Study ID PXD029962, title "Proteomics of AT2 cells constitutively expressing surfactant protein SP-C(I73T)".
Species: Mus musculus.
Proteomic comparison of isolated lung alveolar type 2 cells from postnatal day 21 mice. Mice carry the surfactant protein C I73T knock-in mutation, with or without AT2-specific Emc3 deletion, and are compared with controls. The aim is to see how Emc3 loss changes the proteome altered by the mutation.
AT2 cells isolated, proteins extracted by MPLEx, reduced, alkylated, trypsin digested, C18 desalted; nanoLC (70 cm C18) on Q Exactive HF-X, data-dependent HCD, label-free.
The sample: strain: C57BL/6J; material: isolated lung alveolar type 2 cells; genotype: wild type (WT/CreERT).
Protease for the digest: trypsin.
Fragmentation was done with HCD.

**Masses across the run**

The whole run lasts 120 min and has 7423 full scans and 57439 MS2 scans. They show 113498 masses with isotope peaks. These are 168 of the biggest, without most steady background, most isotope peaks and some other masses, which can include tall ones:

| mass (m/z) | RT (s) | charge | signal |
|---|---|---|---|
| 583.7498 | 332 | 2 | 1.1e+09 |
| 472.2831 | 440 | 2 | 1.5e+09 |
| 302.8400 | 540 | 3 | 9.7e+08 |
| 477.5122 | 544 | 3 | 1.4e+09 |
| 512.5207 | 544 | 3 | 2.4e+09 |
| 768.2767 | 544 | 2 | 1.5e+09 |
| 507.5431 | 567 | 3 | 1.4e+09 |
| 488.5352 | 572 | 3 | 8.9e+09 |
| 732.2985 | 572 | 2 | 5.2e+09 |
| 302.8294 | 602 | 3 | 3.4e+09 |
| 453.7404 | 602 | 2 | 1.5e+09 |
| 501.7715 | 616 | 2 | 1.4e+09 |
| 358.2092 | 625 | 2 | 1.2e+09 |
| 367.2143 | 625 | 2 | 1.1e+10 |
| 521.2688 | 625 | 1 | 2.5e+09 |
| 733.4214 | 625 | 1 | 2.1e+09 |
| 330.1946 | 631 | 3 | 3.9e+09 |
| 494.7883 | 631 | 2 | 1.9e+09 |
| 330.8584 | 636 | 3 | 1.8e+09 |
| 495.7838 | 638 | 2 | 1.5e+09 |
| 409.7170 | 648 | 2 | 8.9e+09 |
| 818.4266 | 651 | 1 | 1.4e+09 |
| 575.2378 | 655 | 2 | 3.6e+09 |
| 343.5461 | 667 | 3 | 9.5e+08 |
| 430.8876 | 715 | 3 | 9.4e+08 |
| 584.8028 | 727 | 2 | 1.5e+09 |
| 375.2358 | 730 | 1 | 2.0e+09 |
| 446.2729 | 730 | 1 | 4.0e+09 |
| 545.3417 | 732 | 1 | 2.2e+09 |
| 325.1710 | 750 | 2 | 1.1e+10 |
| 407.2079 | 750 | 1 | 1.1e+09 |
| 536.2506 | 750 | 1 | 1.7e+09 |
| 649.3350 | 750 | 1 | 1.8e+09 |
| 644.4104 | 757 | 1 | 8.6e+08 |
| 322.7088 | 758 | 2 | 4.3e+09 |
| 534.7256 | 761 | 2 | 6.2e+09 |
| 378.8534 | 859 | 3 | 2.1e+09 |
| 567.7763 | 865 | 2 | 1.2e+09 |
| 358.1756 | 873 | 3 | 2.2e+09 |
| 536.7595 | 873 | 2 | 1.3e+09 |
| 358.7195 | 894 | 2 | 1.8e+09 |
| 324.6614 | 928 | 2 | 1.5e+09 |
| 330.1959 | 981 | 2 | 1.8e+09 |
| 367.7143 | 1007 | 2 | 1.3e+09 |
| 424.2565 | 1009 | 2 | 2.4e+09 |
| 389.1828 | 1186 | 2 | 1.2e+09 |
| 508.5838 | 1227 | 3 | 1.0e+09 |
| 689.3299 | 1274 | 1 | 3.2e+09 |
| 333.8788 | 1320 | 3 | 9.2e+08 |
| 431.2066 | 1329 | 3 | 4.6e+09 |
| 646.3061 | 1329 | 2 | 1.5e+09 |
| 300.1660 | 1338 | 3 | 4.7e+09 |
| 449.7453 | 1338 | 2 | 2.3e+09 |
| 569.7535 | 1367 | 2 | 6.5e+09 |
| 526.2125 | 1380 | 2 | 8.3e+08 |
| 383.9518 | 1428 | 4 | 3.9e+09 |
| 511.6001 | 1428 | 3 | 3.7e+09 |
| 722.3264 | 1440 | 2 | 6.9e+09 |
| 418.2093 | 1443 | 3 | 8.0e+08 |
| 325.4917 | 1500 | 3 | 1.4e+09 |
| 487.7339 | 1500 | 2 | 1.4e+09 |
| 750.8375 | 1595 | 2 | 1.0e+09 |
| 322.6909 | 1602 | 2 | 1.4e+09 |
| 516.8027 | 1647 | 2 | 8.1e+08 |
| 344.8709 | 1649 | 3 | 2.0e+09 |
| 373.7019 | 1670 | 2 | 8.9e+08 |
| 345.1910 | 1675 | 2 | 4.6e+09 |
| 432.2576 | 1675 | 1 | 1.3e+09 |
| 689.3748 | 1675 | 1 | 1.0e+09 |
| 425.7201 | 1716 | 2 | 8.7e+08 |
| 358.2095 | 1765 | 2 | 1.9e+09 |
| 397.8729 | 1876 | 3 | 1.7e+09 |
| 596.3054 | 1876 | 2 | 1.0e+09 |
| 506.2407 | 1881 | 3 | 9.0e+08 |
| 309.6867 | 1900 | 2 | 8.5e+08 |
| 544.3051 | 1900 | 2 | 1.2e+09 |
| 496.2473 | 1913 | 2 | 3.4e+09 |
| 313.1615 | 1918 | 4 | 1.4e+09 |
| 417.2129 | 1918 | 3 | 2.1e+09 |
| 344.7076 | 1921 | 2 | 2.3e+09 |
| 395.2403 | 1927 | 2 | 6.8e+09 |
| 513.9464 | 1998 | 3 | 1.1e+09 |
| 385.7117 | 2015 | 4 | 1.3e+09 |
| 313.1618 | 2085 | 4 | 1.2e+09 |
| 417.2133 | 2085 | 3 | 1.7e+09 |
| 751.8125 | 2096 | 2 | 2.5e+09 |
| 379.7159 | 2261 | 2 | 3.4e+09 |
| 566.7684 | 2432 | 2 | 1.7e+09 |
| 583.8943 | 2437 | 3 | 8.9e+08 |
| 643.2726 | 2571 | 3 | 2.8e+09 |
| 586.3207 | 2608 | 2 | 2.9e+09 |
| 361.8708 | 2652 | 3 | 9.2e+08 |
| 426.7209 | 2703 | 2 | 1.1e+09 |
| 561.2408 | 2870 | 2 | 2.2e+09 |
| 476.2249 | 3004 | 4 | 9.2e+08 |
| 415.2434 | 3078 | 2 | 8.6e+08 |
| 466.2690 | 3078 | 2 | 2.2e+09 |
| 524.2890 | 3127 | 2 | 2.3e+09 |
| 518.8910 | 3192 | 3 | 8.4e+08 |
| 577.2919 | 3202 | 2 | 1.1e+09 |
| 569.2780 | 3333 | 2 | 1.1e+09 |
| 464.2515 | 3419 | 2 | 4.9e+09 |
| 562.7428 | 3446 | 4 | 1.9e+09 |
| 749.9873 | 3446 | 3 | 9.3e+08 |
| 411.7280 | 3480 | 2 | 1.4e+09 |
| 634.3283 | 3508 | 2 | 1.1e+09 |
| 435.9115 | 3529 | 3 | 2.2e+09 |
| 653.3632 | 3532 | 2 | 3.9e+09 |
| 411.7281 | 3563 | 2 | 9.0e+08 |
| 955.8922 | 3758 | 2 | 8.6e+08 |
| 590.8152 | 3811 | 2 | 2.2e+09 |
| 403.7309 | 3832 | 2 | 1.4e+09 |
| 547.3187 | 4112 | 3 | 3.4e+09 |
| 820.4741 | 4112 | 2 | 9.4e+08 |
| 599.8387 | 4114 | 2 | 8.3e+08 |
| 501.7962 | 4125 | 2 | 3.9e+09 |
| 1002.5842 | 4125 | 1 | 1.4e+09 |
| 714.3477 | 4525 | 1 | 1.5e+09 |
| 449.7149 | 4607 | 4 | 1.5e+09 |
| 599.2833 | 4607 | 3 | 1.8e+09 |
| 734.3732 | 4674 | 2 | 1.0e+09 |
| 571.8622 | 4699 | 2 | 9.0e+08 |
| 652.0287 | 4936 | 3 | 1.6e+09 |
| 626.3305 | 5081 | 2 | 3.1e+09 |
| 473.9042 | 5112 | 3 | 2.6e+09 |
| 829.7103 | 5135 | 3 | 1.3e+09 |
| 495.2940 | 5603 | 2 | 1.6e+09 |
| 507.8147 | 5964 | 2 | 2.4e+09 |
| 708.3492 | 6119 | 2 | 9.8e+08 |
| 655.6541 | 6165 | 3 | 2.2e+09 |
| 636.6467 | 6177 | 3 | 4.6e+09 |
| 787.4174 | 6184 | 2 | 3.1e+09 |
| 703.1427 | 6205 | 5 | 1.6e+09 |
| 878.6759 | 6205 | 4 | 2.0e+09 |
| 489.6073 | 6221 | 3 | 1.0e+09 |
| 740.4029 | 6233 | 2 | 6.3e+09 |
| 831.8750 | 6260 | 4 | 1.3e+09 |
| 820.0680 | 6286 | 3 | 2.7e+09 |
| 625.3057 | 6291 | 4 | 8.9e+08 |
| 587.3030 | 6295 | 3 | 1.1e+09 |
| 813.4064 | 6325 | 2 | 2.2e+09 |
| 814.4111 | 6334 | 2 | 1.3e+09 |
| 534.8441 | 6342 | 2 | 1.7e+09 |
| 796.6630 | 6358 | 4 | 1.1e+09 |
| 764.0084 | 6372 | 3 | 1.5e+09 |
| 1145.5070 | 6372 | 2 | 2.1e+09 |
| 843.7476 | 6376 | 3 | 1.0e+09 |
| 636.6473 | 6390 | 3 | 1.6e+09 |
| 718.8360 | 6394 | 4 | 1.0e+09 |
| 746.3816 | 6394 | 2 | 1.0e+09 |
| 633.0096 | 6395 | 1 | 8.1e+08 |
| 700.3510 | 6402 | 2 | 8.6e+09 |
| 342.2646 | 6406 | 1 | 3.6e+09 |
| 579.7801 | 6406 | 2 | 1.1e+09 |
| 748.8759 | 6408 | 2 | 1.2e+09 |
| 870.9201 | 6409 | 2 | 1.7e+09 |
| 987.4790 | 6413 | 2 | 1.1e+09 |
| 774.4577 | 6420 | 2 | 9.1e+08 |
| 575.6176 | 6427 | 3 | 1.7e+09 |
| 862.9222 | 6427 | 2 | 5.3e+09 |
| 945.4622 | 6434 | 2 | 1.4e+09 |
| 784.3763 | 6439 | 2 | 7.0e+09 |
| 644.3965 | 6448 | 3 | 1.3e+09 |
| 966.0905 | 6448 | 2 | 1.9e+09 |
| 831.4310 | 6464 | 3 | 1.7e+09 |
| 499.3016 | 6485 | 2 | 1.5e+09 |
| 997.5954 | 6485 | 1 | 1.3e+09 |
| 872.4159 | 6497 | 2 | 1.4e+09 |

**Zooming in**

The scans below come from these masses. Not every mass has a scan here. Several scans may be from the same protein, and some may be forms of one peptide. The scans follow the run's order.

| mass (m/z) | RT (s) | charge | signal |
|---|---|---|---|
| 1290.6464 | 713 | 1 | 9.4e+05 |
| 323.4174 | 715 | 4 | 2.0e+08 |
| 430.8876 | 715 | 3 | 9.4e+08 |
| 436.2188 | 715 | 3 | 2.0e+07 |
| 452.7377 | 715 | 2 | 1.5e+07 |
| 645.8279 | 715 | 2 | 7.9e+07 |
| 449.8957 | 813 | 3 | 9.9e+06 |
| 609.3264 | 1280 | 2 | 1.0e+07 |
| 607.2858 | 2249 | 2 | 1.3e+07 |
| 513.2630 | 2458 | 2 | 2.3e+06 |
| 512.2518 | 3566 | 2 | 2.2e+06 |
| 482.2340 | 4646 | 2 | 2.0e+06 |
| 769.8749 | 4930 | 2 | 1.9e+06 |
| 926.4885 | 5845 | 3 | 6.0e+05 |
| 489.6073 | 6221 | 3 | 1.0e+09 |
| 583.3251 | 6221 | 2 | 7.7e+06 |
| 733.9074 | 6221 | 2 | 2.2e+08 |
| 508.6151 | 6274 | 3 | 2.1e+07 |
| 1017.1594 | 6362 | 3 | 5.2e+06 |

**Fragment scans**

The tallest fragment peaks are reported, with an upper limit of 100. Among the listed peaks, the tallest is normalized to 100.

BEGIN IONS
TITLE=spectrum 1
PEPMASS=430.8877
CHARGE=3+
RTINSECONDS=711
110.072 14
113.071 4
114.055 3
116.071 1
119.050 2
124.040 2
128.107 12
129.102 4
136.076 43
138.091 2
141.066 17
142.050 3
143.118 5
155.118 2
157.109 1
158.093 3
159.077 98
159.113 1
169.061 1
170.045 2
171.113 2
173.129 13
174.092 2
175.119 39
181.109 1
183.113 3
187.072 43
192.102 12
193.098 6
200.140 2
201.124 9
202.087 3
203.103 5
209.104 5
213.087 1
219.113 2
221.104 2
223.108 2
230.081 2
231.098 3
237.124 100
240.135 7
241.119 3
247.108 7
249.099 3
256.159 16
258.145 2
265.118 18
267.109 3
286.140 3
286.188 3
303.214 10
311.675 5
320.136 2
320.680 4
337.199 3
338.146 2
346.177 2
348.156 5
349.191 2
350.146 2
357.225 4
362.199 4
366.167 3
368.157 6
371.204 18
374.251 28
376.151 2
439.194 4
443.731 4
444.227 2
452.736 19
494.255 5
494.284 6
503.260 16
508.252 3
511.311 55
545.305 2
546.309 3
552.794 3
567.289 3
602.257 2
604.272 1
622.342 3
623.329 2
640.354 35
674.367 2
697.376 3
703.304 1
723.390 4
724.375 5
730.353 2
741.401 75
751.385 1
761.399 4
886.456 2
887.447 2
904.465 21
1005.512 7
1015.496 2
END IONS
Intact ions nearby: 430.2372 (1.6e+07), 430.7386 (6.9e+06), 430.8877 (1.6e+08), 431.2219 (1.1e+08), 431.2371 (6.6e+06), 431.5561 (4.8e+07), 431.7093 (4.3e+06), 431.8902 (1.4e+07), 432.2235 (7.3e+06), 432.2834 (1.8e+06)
Rank 1: DAVTYTEHAKR (0.99)
Source protein: Histone H4 (H4c1, P62806)
Fragment annotation:
imm(H)	110.07
imm(Y)	136.08
int(AV-CO)	143.12
y1-H2O	157.11
y1-NH3	158.09
a2	159.08
b2-H2O	169.06
int(AV)	171.11
int(VT-CO)	173.13
y1	175.12
int(HA-CO)	181.11
int(VT-H2O)	183.11
b2	187.07
int(AK)	200.14
int(VT)	201.12
int(TE-CO)	203.10
int(HA)	209.10
int(TE-H2O)	213.09
int(TE)	231.10
int(TY-CO)	237.12
int(TY-H2O)	247.11
int(EH-H2O)	249.10
y4^2	256.16
a3	258.15
int(TY)	265.12
int(EH)	267.11
b3	286.14
y2-NH3	286.19
y2	303.21
y5-H2O^2	311.68
int(EHA-H2O)	320.14
y5^2	320.68
int(HAK)	337.20
int(EHA)	338.15
int(TYT-H2O)	348.16
int(TEH-H2O)	350.15
y3-NH3	357.23
y6-H2O^2	362.20
int(TYT)	366.17
int(TEH)	368.16
y6^2	371.20
y3	374.25
int(TEHA)	439.19
y7-H2O^2	443.73
y7-NH3^2	444.23
y7^2	452.74
y8-H2O^2	494.26
y4-NH3	494.28
y8^2	503.26
y4	511.31
y9^2	552.79
y5-H2O	622.34
y5-NH3	623.33
y5	640.35
y6-H2O	723.39
y6-NH3	724.38
y6	741.40
y7-H2O	886.46
y7	904.47
y8	1005.51

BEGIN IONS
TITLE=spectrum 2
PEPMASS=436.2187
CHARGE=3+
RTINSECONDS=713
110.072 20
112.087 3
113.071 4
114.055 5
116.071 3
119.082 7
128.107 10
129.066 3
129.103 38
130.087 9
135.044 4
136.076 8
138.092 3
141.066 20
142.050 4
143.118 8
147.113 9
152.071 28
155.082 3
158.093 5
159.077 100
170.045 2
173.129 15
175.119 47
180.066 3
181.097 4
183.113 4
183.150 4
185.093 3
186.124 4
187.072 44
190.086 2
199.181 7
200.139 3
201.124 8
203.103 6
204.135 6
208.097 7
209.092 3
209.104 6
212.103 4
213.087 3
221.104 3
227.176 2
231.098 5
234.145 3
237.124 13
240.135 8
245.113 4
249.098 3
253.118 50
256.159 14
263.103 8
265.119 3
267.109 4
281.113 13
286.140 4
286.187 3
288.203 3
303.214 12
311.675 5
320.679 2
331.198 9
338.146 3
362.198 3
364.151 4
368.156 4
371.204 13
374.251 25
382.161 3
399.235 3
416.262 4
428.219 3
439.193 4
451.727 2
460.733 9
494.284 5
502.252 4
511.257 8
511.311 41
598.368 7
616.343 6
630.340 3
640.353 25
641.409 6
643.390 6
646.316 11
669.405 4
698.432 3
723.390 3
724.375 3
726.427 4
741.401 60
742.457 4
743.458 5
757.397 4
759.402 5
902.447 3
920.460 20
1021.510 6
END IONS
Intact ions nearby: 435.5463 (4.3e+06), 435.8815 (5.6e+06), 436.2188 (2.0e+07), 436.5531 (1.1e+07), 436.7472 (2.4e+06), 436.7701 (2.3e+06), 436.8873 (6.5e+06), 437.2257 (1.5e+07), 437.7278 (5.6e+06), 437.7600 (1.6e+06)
Rank 1: not identified

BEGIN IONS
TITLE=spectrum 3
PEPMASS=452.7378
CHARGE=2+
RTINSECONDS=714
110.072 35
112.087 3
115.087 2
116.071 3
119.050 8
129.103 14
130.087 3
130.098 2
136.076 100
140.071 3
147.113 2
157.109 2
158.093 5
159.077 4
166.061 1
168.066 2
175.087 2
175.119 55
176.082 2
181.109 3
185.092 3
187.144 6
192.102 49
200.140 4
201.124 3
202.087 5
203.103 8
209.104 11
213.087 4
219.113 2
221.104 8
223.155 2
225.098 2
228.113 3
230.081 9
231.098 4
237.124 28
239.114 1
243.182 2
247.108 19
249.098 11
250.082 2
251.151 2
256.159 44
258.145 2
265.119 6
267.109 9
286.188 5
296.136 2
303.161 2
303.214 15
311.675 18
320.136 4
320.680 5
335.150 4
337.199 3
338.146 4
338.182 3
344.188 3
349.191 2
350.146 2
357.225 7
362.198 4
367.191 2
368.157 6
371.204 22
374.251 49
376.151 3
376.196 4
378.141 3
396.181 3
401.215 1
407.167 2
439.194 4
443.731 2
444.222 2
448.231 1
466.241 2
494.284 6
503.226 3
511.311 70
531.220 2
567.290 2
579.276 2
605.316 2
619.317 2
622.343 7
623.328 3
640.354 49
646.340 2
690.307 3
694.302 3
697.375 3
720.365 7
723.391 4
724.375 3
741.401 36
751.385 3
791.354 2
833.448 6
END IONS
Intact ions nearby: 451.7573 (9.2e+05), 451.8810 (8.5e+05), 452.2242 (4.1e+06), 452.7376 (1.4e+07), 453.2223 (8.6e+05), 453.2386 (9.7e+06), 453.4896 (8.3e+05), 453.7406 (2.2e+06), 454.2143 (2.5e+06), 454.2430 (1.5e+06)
Against scan 1, the neutral mass is about 386.18 Da lighter. The two peak together, so the shorter may have broken off the longer in the ion source. The peaks in common include that scan's y2, y3, y4, y4^2, y5, y5^2, y6 and y6^2.
Rank 1: YTEHAKR (0.99)
Source protein: Histone H4 (H4c1, P62806)
Fragment annotation:
imm(H)	110.07
imm(R-NH3)	112.09
imm(Y)	136.08
y1-H2O	157.11
y1-NH3	158.09
y1	175.12
int(HA-CO)	181.11
int(AK)	200.14
int(TE-CO)	203.10
int(HA)	209.10
int(TE-H2O)	213.09
int(TE)	231.10
a2	237.12
int(EH-CO)	239.11
b2-H2O	247.11
int(EH-H2O)	249.10
y4^2	256.16
b2	265.12
int(EH)	267.11
y2-NH3	286.19
y2	303.21
y5-H2O^2	311.68
int(EHA-H2O)	320.14
y5^2	320.68
int(HAK)	337.20
int(EHA)	338.15
int(TEH-H2O)	350.15
y3-NH3	357.23
y6-H2O^2	362.20
int(TEH)	368.16
y6^2	371.20
y3	374.25
b3-H2O	376.15
int(TEHA)	439.19
prec-H2O^2	443.73
prec-NH3^2	444.22
int(EHAK)	466.24
y4-NH3	494.28
a4	503.23
y4	511.31
b4	531.22
y5-H2O	622.34
y5-NH3	623.33
y5	640.35
y6-H2O	723.39
y6-NH3	724.38
y6	741.40

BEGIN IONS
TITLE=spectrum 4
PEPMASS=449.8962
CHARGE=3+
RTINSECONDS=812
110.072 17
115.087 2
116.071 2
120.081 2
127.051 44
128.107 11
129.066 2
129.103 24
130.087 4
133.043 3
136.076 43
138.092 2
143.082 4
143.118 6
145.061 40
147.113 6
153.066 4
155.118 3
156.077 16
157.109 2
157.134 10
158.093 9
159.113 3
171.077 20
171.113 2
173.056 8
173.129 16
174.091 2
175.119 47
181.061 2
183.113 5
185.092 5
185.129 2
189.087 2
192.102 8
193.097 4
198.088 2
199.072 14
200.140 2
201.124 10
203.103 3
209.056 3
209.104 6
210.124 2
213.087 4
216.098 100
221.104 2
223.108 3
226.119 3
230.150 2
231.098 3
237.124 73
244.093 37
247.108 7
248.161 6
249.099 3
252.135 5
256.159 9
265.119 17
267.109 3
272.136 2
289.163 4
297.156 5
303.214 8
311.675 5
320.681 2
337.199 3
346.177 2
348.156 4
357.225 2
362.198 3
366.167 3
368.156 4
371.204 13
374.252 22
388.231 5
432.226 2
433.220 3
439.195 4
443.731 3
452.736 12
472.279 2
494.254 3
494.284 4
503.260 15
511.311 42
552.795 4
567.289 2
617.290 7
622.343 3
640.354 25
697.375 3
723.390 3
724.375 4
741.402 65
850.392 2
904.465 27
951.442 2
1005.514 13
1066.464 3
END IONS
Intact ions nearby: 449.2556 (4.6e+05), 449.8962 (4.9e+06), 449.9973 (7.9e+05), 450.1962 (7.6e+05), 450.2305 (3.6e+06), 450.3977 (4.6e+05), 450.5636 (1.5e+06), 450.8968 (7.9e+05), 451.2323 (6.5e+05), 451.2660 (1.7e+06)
Relative to scan 1, the neutral mass is about 57.03 Da heavier. Recurring here: scan 1's y5^2, y6, y6^2, y7, y7^2, y8, y8^2 and y9^2. Moved by the same mass: scan 1's b2 to 244.09.
Rank 1: [Carbamidomethyl]-DAVTYTEHAKR (0.80); or D[Carbamidomethyl]AVTYTEHAKR (0.10)
Positional isomers that this scan does not fully resolve.
Source protein: Histone H4 (H4c1, P62806)
Fragment annotation, assuming the first:
imm(H)	110.07
imm(Y)	136.08
int(AV-CO)	143.12
a1	145.06
y1-H2O	157.11
y1-NH3	158.09
int(AV)	171.11
b1	173.06
int(VT-CO)	173.13
y1	175.12
int(VT-H2O)	183.11
int(AK)	200.14
int(VT)	201.12
int(TE-CO)	203.10
int(HA)	209.10
int(TE-H2O)	213.09
a2	216.10
int(TE)	231.10
int(TY-CO)	237.12
b2	244.09
int(TY-H2O)	247.11
int(EH-H2O)	249.10
y4^2	256.16
int(TY)	265.12
int(EH)	267.11
y2	303.21
y5-H2O^2	311.68
y5^2	320.68
int(HAK)	337.20
int(TYT-H2O)	348.16
y3-NH3	357.23
y6-H2O^2	362.20
int(TYT)	366.17
int(TEH)	368.16
y6^2	371.20
y3	374.25
int(TEHA)	439.20
y7-H2O^2	443.73
y7^2	452.74
y8-H2O^2	494.25
y4-NH3	494.28
y8^2	503.26
y4	511.31
y9^2	552.80
y5-H2O	622.34
y5	640.35
y6-H2O	723.39
y6-NH3	724.38
y6	741.40
y7	904.47
y8	1005.51

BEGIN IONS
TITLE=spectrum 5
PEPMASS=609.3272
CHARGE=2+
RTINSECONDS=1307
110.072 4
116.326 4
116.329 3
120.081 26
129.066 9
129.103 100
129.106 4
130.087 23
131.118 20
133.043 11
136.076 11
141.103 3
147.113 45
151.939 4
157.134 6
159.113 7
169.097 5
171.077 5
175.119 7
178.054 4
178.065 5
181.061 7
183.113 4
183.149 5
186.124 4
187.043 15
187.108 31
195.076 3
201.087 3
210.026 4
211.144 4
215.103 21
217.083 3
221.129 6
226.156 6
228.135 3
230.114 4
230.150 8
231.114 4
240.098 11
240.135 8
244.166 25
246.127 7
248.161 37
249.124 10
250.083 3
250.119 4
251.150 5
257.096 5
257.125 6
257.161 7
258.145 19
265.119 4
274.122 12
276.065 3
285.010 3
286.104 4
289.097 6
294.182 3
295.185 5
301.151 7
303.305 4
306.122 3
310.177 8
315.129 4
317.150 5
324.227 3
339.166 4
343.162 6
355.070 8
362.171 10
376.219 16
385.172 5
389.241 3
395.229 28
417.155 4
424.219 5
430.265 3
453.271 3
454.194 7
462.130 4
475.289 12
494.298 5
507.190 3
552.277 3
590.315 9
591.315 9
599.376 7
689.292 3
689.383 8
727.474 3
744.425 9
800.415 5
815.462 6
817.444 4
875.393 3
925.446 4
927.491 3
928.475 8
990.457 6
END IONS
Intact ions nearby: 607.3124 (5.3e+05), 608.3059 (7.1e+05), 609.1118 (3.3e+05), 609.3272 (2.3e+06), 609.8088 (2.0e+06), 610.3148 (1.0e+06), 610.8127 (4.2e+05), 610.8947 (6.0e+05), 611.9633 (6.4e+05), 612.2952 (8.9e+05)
Rank 1: no confident match

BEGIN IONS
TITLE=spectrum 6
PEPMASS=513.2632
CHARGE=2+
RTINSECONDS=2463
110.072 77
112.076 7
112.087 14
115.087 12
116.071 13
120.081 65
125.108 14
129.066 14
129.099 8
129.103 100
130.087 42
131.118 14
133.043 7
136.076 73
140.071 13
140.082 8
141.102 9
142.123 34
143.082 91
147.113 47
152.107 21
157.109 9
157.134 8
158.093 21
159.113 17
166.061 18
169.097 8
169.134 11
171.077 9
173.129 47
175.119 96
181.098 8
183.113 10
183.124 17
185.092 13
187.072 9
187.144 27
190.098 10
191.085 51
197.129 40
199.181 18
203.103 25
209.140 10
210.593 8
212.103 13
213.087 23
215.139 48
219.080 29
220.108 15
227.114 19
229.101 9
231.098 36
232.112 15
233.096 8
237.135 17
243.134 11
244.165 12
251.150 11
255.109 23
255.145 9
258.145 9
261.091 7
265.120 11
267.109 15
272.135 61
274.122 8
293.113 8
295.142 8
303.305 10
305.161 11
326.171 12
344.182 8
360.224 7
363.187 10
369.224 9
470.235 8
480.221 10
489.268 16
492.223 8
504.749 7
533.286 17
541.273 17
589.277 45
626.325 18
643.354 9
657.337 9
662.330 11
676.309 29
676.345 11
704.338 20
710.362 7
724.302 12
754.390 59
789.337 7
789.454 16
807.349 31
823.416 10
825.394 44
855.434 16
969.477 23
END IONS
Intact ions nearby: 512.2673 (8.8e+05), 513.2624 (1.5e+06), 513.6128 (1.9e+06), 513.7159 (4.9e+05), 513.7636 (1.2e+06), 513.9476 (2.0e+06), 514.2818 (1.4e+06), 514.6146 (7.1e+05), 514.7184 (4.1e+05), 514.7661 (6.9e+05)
Rank 1: RDPTAYFR (0.99)
Source protein: Isoform 2 of Transmembrane protein 254 (Tmem254, P0DN89-2)
Fragment annotation:
imm(R-NH3)	112.09
imm(F)	120.08
imm(Y)	136.08
y1-H2O	157.11
y1-NH3	158.09
y1	175.12
b2-NH3	255.11
b2	272.14
y2-NH3	305.16
b4	470.24
prec-NH3^2	504.75
b5	541.27
y5	657.34
a6	676.35
b6	704.34
y6	754.39
Probable co-eluting peptide: LTEIINTQHENVK/3 at m/z 513.61, with y1 147.11, b2 215.14, b3 344.18, y3 360.22, y4 489.27, y5 626.33, y7 855.43, y8 969.48

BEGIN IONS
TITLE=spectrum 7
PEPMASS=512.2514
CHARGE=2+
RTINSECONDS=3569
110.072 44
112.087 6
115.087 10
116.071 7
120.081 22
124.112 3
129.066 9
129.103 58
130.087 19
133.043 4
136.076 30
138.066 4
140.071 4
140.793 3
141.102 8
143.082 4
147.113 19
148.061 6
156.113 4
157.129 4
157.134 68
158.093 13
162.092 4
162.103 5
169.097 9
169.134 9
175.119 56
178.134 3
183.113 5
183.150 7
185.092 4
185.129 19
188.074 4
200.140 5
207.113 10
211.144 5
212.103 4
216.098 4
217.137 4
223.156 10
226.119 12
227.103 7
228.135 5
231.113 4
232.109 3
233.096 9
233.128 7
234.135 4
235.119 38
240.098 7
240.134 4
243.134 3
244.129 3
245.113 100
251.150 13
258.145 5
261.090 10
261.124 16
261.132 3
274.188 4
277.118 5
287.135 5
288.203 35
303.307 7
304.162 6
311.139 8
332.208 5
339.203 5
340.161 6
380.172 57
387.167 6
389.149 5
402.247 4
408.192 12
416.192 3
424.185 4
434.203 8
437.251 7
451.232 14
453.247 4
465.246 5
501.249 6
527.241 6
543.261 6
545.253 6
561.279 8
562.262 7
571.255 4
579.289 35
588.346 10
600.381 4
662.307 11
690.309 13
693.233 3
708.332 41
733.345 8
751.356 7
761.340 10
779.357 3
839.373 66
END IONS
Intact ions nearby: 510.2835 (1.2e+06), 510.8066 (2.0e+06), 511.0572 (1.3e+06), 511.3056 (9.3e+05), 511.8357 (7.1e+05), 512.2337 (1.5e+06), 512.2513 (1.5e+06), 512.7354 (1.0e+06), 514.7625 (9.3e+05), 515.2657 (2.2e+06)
Rank 1: ALMEQFER (0.99)
Source protein: Threonine synthase-like 2 (Thnsl2, Q80W22)
Fragment annotation:
imm(R-NH3)	112.09
imm(F)	120.08
a2	157.13
y1-NH3	158.09
y1	175.12
b2	185.13
y2-NH3	287.14
y2	304.16
int(MEQ)	389.15
y3-NH3	434.20
y3	451.23
y4-H2O	561.28
y4-NH3	562.26
y4	579.29
y5	708.33
y6	839.37

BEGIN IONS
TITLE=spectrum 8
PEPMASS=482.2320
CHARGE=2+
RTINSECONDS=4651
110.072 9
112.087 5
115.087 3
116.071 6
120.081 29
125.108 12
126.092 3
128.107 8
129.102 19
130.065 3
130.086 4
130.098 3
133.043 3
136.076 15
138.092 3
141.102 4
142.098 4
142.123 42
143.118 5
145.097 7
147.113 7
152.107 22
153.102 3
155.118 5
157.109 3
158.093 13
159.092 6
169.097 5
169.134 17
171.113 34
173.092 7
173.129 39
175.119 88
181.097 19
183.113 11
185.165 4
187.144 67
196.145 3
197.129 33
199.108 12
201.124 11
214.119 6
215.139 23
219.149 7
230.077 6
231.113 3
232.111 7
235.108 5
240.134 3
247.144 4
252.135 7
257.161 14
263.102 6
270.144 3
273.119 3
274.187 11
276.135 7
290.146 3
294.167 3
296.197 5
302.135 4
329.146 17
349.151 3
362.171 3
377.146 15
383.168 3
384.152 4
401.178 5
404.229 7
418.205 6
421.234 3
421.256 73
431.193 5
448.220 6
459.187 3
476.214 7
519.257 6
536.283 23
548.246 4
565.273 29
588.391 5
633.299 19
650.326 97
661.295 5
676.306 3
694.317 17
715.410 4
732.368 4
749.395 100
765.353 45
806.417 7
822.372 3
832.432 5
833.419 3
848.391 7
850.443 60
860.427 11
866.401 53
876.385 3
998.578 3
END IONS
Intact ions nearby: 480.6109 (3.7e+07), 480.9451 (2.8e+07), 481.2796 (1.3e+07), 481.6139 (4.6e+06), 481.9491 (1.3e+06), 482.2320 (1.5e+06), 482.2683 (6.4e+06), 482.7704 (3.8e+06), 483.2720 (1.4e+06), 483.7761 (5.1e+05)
Rank 1: PTAEFQDR (0.99)
Source protein: Glutamate dehydrogenase 1, mitochondrial (Glud1, P26443)
Fragment annotation:
imm(R-NH3)	112.09
imm(F)	120.08
y1-H2O	157.11
y1-NH3	158.09
a2	171.11
y1	175.12
b2-H2O	181.10
b2	199.11
b3-H2O	252.14
b3	270.14
y2-NH3	273.12
y2	290.15
int(TAE)	302.14
y3-NH3	401.18
y3	418.21
int(AEFQ)	476.21
y4-NH3	548.25
y4	565.27
y5-H2O	676.31
y5	694.32
y6	765.35
y7-H2O	848.39
y7	866.40

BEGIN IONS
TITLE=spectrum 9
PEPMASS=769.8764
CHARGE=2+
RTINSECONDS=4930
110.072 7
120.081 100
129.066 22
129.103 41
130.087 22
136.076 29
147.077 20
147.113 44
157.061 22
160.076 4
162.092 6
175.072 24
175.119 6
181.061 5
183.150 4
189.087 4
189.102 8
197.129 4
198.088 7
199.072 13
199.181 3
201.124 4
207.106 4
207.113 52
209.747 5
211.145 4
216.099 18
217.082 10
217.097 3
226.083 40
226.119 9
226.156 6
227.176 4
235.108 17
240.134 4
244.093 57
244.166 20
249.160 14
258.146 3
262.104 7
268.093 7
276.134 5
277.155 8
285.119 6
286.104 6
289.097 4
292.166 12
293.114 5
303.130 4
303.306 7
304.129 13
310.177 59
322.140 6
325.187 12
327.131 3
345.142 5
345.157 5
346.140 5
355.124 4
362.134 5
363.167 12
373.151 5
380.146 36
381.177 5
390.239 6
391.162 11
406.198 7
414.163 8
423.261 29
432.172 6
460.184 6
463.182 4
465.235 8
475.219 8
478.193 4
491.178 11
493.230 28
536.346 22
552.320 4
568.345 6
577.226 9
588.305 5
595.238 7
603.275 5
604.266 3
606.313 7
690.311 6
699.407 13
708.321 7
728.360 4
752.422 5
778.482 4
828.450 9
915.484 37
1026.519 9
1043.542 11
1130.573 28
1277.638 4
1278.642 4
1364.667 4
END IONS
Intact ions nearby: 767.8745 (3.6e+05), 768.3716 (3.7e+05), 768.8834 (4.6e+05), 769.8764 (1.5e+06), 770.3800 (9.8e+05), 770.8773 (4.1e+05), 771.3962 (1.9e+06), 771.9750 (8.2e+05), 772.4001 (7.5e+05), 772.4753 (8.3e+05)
Rank 1: SSSFSQSEYLIYK (0.99)
Source protein: Protein mono-ADP-ribosyltransferase PARP3 (Parp3, Q3ULW8)
Fragment annotation:
imm(F)	120.08
y1-H2O	129.10
y1-NH3	130.09
imm(Y)	136.08
a2	147.08
y1	147.11
b2-H2O	157.06
b2	175.07
int(SE-CO)	189.09
int(SQ-H2O)	198.09
int(SE-H2O)	199.07
int(LI-CO)	199.18
int(SF-CO)	207.11
int(SQ)	216.10
int(SE)	217.08
int(SF-H2O)	217.10
int(LI)	227.18
int(SF)	235.11
b3-H2O	244.09
int(YL-CO)	249.16
b3	262.10
int(YL)	277.16
int(SQS-H2O)	285.12
y2-H2O	292.17
int(EY)	293.11
int(SQS)	303.13
int(SSF-H2O)	304.13
y2	310.18
int(SSF)	322.14
int(QSE-H2O)	327.13
int(QSE)	345.14
int(FSQ-H2O)	345.16
int(SEY-H2O)	362.13
int(FSQ)	363.17
int(SEY)	380.15
int(YLI)	390.24
b4-H2O	391.16
int(EYL)	406.20
y3	423.26
int(SQSE)	432.17
b5-H2O	478.19
int(SEYL)	493.23
y4	536.35
y5	699.41
y6	828.45
y7	915.48
y8-NH3	1026.52
y8	1043.54
y9	1130.57
y10	1277.64
y10 isotope	1278.64
y11	1364.67

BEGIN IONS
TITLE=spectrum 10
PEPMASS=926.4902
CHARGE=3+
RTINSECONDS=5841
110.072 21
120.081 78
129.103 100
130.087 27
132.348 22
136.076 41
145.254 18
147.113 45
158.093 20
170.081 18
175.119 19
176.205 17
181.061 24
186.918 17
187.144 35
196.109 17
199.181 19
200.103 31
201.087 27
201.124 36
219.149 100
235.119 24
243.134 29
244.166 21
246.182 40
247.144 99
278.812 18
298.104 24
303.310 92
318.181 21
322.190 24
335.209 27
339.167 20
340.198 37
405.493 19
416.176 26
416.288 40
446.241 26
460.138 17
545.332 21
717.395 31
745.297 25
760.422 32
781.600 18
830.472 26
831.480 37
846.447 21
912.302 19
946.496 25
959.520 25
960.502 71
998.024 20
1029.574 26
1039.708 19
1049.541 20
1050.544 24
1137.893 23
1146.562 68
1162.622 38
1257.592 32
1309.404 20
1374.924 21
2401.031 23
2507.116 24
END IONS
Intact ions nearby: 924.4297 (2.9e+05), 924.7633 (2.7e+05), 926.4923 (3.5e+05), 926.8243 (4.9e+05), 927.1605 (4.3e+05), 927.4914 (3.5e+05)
Rank 1: FVAQPNKYTLIEVQGEAESQEAVVK (0.99)
Source protein: Protein mono-ADP-ribosyltransferase PARP3 (Parp3, Q3ULW8)
Fragment annotation:
imm(F)	120.08
y1-H2O	129.10
y1-NH3	130.09
imm(Y)	136.08
y1	147.11
a2	219.15
y2	246.18
b2	247.14
b3	318.18
int(PNK)	340.20
int(AESQ)	416.18
y4	416.29
b4	446.24
y5	545.33
int(PNKYTL)	717.40
y7	760.42
y9	960.50
b9	1049.54
b9 isotope	1050.54
y11	1146.56
b10	1162.62
y12-NH3	1257.59

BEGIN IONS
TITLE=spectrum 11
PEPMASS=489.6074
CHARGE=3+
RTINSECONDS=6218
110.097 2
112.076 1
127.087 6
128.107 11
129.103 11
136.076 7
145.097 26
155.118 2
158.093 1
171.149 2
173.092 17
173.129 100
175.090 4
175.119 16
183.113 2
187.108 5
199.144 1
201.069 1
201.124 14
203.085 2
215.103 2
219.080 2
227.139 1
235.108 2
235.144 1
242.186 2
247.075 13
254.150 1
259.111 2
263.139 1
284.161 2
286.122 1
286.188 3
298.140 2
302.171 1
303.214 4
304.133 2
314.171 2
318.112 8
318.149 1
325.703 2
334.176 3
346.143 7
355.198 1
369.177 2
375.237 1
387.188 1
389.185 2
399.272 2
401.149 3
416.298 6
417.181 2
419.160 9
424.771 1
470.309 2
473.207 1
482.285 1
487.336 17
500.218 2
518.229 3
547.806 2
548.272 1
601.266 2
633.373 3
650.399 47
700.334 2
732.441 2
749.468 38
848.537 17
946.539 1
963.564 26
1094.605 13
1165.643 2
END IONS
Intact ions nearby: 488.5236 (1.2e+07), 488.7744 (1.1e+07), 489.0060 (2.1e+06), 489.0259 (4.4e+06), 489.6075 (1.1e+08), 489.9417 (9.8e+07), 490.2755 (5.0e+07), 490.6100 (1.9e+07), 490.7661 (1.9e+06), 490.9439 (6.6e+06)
Rank 1: TVTAMDVVYALKR (0.99)
Source protein: Histone H4 (H4c1, P62806)
Fragment annotation:
imm(Y)	136.08
int(TA-CO)	145.10
y1-NH3	158.09
int(VV-CO)	171.15
int(TA)	173.09
a2	173.13
int(AM-CO)	175.09
y1	175.12
b2-H2O	183.11
int(DV-CO)	187.11
int(VV)	199.14
b2	201.12
int(AM)	203.09
int(DV)	215.10
int(MD-CO)	219.08
int(YA)	235.11
int(VY-CO)	235.14
int(LK)	242.19
int(MD)	247.08
int(VY)	263.14
b3-H2O	284.16
int(TAM-H2O)	286.12
y2-NH3	286.19
b3	302.17
y2	303.21
int(TAM)	304.13
int(DVV)	314.17
int(AMD)	318.11
y5^2	325.70
int(VYA)	334.18
int(MDV)	346.14
b4-H2O	355.20
y6^2	375.24
y3-NH3	399.27
y3	416.30
int(AMDV)	417.18
int(TAMD)	419.16
y7^2	424.77
y4-NH3	470.31
y8^2	482.29
y4	487.34
y9^2	547.81
b6-H2O	601.27
y5-NH3	633.37
y5	650.40
b7-H2O	700.33
y6-NH3	732.44
y6	749.47
y7	848.54
y8-NH3	946.54
y8	963.56
y9	1094.61
y10	1165.64

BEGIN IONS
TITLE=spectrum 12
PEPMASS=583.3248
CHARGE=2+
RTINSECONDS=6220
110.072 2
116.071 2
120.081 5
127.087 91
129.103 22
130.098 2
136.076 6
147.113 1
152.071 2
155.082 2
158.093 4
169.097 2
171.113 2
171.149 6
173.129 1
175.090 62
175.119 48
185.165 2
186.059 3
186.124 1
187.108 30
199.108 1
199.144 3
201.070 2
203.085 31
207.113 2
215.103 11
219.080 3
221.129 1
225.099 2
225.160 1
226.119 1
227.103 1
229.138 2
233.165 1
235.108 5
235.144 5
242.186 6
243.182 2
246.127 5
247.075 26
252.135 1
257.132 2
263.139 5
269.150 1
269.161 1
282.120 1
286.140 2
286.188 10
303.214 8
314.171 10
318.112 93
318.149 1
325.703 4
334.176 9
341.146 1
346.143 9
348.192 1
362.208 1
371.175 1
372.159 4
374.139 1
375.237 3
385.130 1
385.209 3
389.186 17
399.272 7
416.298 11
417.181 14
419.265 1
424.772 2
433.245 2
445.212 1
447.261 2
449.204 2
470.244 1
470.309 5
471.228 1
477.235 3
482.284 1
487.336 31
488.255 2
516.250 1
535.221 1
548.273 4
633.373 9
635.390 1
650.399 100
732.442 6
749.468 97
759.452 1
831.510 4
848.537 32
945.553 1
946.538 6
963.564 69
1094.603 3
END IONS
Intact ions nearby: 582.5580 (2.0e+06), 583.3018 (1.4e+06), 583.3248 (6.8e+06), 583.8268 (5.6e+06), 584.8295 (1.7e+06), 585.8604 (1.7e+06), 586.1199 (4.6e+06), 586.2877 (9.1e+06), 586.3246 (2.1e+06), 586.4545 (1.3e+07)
Against scan 11, the neutral mass is about 301.17 Da lighter. The two peak together, so the shorter may have broken off the longer in the ion source. Recurring here: scan 11's y5^2, y6, y6^2, y7, y7^2, y8, y8^2 and y9.
Rank 1: AMDVVYALKR (0.99)
Source protein: Histone H4 (H4c1, P62806)
Fragment annotation:
imm(Y)	136.08
y1-NH3	158.09
int(VV-CO)	171.15
a2	175.09
y1	175.12
int(DV-CO)	187.11
int(VV)	199.14
b2	203.09
int(YA-CO)	207.11
int(DV)	215.10
int(MD-CO)	219.08
int(YA)	235.11
int(VY-CO)	235.14
int(LK)	242.19
int(MD)	247.08
int(VY)	263.14
y2-NH3	286.19
y2	303.21
int(DVV)	314.17
b3	318.11
y5^2	325.70
int(VYA)	334.18
int(MDV)	346.14
int(YAL)	348.19
int(VVY)	362.21
y6^2	375.24
a4	389.19
y3-NH3	399.27
y3	416.30
b4	417.18
y7^2	424.77
int(VVYA)	433.25
int(MDVV)	445.21
int(VYAL)	447.26
y4-NH3	470.31
int(DVVY)	477.24
y8^2	482.28
y4	487.34
a5	488.26
b5	516.25
y5-NH3	633.37
y5	650.40
y6-NH3	732.44
y6	749.47
y7-NH3	831.51
y7	848.54
y8-H2O	945.55
y8-NH3	946.54
y8	963.56
y9	1094.60

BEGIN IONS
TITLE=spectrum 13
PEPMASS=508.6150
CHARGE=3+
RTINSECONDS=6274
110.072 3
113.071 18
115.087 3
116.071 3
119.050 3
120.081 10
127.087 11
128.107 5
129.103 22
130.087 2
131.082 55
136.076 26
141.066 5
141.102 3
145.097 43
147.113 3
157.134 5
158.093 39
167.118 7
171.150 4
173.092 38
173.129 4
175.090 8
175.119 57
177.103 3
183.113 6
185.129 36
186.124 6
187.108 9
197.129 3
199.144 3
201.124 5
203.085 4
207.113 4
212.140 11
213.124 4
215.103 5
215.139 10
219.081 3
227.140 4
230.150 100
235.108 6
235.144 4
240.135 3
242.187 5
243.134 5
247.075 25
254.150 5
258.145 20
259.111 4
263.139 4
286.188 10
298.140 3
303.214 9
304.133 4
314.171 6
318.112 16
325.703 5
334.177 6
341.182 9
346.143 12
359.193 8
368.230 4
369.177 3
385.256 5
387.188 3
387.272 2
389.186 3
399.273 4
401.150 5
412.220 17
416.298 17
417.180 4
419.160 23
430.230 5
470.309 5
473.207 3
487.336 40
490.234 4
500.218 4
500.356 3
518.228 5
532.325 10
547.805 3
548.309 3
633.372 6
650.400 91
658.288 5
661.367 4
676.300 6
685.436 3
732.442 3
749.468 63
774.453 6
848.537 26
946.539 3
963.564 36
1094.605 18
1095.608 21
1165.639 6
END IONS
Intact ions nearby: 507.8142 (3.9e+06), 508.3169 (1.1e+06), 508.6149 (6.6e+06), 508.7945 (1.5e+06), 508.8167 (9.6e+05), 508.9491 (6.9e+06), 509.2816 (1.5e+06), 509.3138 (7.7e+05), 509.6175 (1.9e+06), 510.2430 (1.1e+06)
Against scan 11, this peptide measures about 57.02 Da heavier. Recurring here: that scan's y5, y5^2, y6, y7, y8, y9, y9^2 and y10. Shifted by that mass: scan 11's b2 to 258.15, b3 to 359.19.
Rank 1: [Carbamidomethyl]-TVTAMDVVYALKR (0.75)
Source protein: Histone H4 (H4c1, P62806), if the peptide is right
Fragment annotation:
a1	131.08
imm(Y)	136.08
int(TA-CO)	145.10
int(AL-CO)	157.13
y1-NH3	158.09
int(VV-CO)	171.15
int(TA)	173.09
int(VT-CO)	173.13
int(AM-CO)	175.09
y1	175.12
int(VT-H2O)	183.11
int(AL)	185.13
int(DV-CO)	187.11
int(VV)	199.14
int(VT)	201.12
int(AM)	203.09
int(YA-CO)	207.11
int(DV)	215.10
int(MD-CO)	219.08
a2	230.15
int(YA)	235.11
int(VY-CO)	235.14
b2-H2O	240.14
int(LK)	242.19
int(MD)	247.08
b2	258.15
int(VY)	263.14
y2-NH3	286.19
y2	303.21
int(TAM)	304.13
int(DVV)	314.17
int(AMD)	318.11
y5^2	325.70
int(VYA)	334.18
b3-H2O	341.18
int(MDV)	346.14
b3	359.19
y3-NH3	399.27
b4-H2O	412.22
y3	416.30
int(AMDV)	417.18
int(TAMD)	419.16
b4	430.23
y4-NH3	470.31
y4	487.34
y9^2	547.81
y9^2 isotope	548.31
y5-NH3	633.37
y5	650.40
b6-H2O	658.29
b6	676.30
y6-NH3	732.44
y6	749.47
y7	848.54
y8-NH3	946.54
y8	963.56
y9	1094.61
y9 isotope	1095.61
y10	1165.64

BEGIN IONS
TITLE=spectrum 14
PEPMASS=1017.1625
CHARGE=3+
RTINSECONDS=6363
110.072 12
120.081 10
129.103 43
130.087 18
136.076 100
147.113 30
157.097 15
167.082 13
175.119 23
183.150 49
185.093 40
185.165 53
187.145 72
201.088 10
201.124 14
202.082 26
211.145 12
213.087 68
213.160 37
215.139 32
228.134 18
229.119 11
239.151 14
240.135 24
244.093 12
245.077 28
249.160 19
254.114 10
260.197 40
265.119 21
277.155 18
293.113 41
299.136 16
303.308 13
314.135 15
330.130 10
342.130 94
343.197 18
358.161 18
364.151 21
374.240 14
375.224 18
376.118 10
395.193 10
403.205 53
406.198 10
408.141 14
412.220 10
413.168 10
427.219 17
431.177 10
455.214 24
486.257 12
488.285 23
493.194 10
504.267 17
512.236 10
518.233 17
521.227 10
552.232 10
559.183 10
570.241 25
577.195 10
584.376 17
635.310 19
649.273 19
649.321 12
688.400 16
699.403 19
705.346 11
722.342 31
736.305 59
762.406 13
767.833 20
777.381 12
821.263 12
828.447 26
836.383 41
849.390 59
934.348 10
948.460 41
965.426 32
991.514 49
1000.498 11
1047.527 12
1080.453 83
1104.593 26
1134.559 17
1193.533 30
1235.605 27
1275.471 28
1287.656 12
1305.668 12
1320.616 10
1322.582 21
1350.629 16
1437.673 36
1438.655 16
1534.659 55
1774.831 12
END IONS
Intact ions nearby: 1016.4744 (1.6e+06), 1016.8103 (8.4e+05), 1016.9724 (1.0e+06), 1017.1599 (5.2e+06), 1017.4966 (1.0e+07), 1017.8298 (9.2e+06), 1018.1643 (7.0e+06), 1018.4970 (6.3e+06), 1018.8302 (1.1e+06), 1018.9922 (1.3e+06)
Rank 1: TLQKLDEYLNSPLPDEIDENSMEDIK (0.99)
Source protein: Chloride intracellular channel protein 4 (Clic4, Q9QYB1)
Fragment annotation:
y1-H2O	129.10
y1-NH3	130.09
imm(Y)	136.08
y1	147.11
a2	187.15
b2	215.14
y2	260.20
int(NSP)	299.14
int(PDE)	342.13
b3	343.20
int(LDE)	358.16
y3	375.22
int(MED)	376.12
int(EYL)	406.20
int(DEY)	408.14
int(LNSP)	412.22
int(LPDE)	455.21
y4-H2O	486.26
y4	504.27
int(LDEY)	521.23
int(PDEID)	570.24
b5	584.38
y5	635.31
b6	699.40
y6	722.34
y13^2	767.83
b7	828.45
y7	836.38
y8	965.43
b8	991.51
y9	1080.45
b9	1104.59
y10	1193.53
b11-H2O	1287.66
b11	1305.67
y11	1322.58
y13	1534.66

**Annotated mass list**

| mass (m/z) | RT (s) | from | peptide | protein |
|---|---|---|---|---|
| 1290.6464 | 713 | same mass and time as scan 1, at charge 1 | DAVTYTEHAKR | H4c1 |
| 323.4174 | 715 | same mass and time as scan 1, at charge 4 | DAVTYTEHAKR | H4c1 |
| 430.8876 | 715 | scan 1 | DAVTYTEHAKR | H4c1 |
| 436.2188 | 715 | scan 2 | unknown | - |
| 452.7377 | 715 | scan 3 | YTEHAKR | H4c1 |
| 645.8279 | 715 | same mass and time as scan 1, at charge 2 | DAVTYTEHAKR | H4c1 |
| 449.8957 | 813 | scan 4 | [Carbamidomethyl]-DAVTYTEHAKR (site uncertain) | H4c1 |
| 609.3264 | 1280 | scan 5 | unknown | - |
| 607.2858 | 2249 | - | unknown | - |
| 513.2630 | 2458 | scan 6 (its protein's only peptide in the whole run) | RDPTAYFR | Tmem254 (rests on one peptide) |
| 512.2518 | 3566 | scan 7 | ALMEQFER | Thnsl2 |
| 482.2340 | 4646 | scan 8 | PTAEFQDR | Glud1 |
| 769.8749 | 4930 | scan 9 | SSSFSQSEYLIYK | Parp3 |
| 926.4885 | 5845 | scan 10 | FVAQPNKYTLIEVQGEAESQEAVVK | Parp3 |
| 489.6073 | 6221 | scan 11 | TVTAMDVVYALKR | H4c1 |
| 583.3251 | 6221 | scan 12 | AMDVVYALKR | H4c1 |
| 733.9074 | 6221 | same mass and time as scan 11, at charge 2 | TVTAMDVVYALKR | H4c1 |
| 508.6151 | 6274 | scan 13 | [Carbamidomethyl]-TVTAMDVVYALKR (uncertain) | H4c1, if the peptide is right |
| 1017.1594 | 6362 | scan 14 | TLQKLDEYLNSPLPDEIDENSMEDIK | Clic4 |

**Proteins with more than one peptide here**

- Scans 1, 3, 4, 11 and 12: 4 peptides of Histone H4 (H4c1, P62806). These scans cover residues 69-79 and 81-93 of its 103 residues. Scan 13 may belong here too.
- Scans 9 and 10: 2 peptides of Protein mono-ADP-ribosyltransferase PARP3 (Parp3, Q3ULW8). These scans cover residues 140-164 and 507-519 of its 533 residues.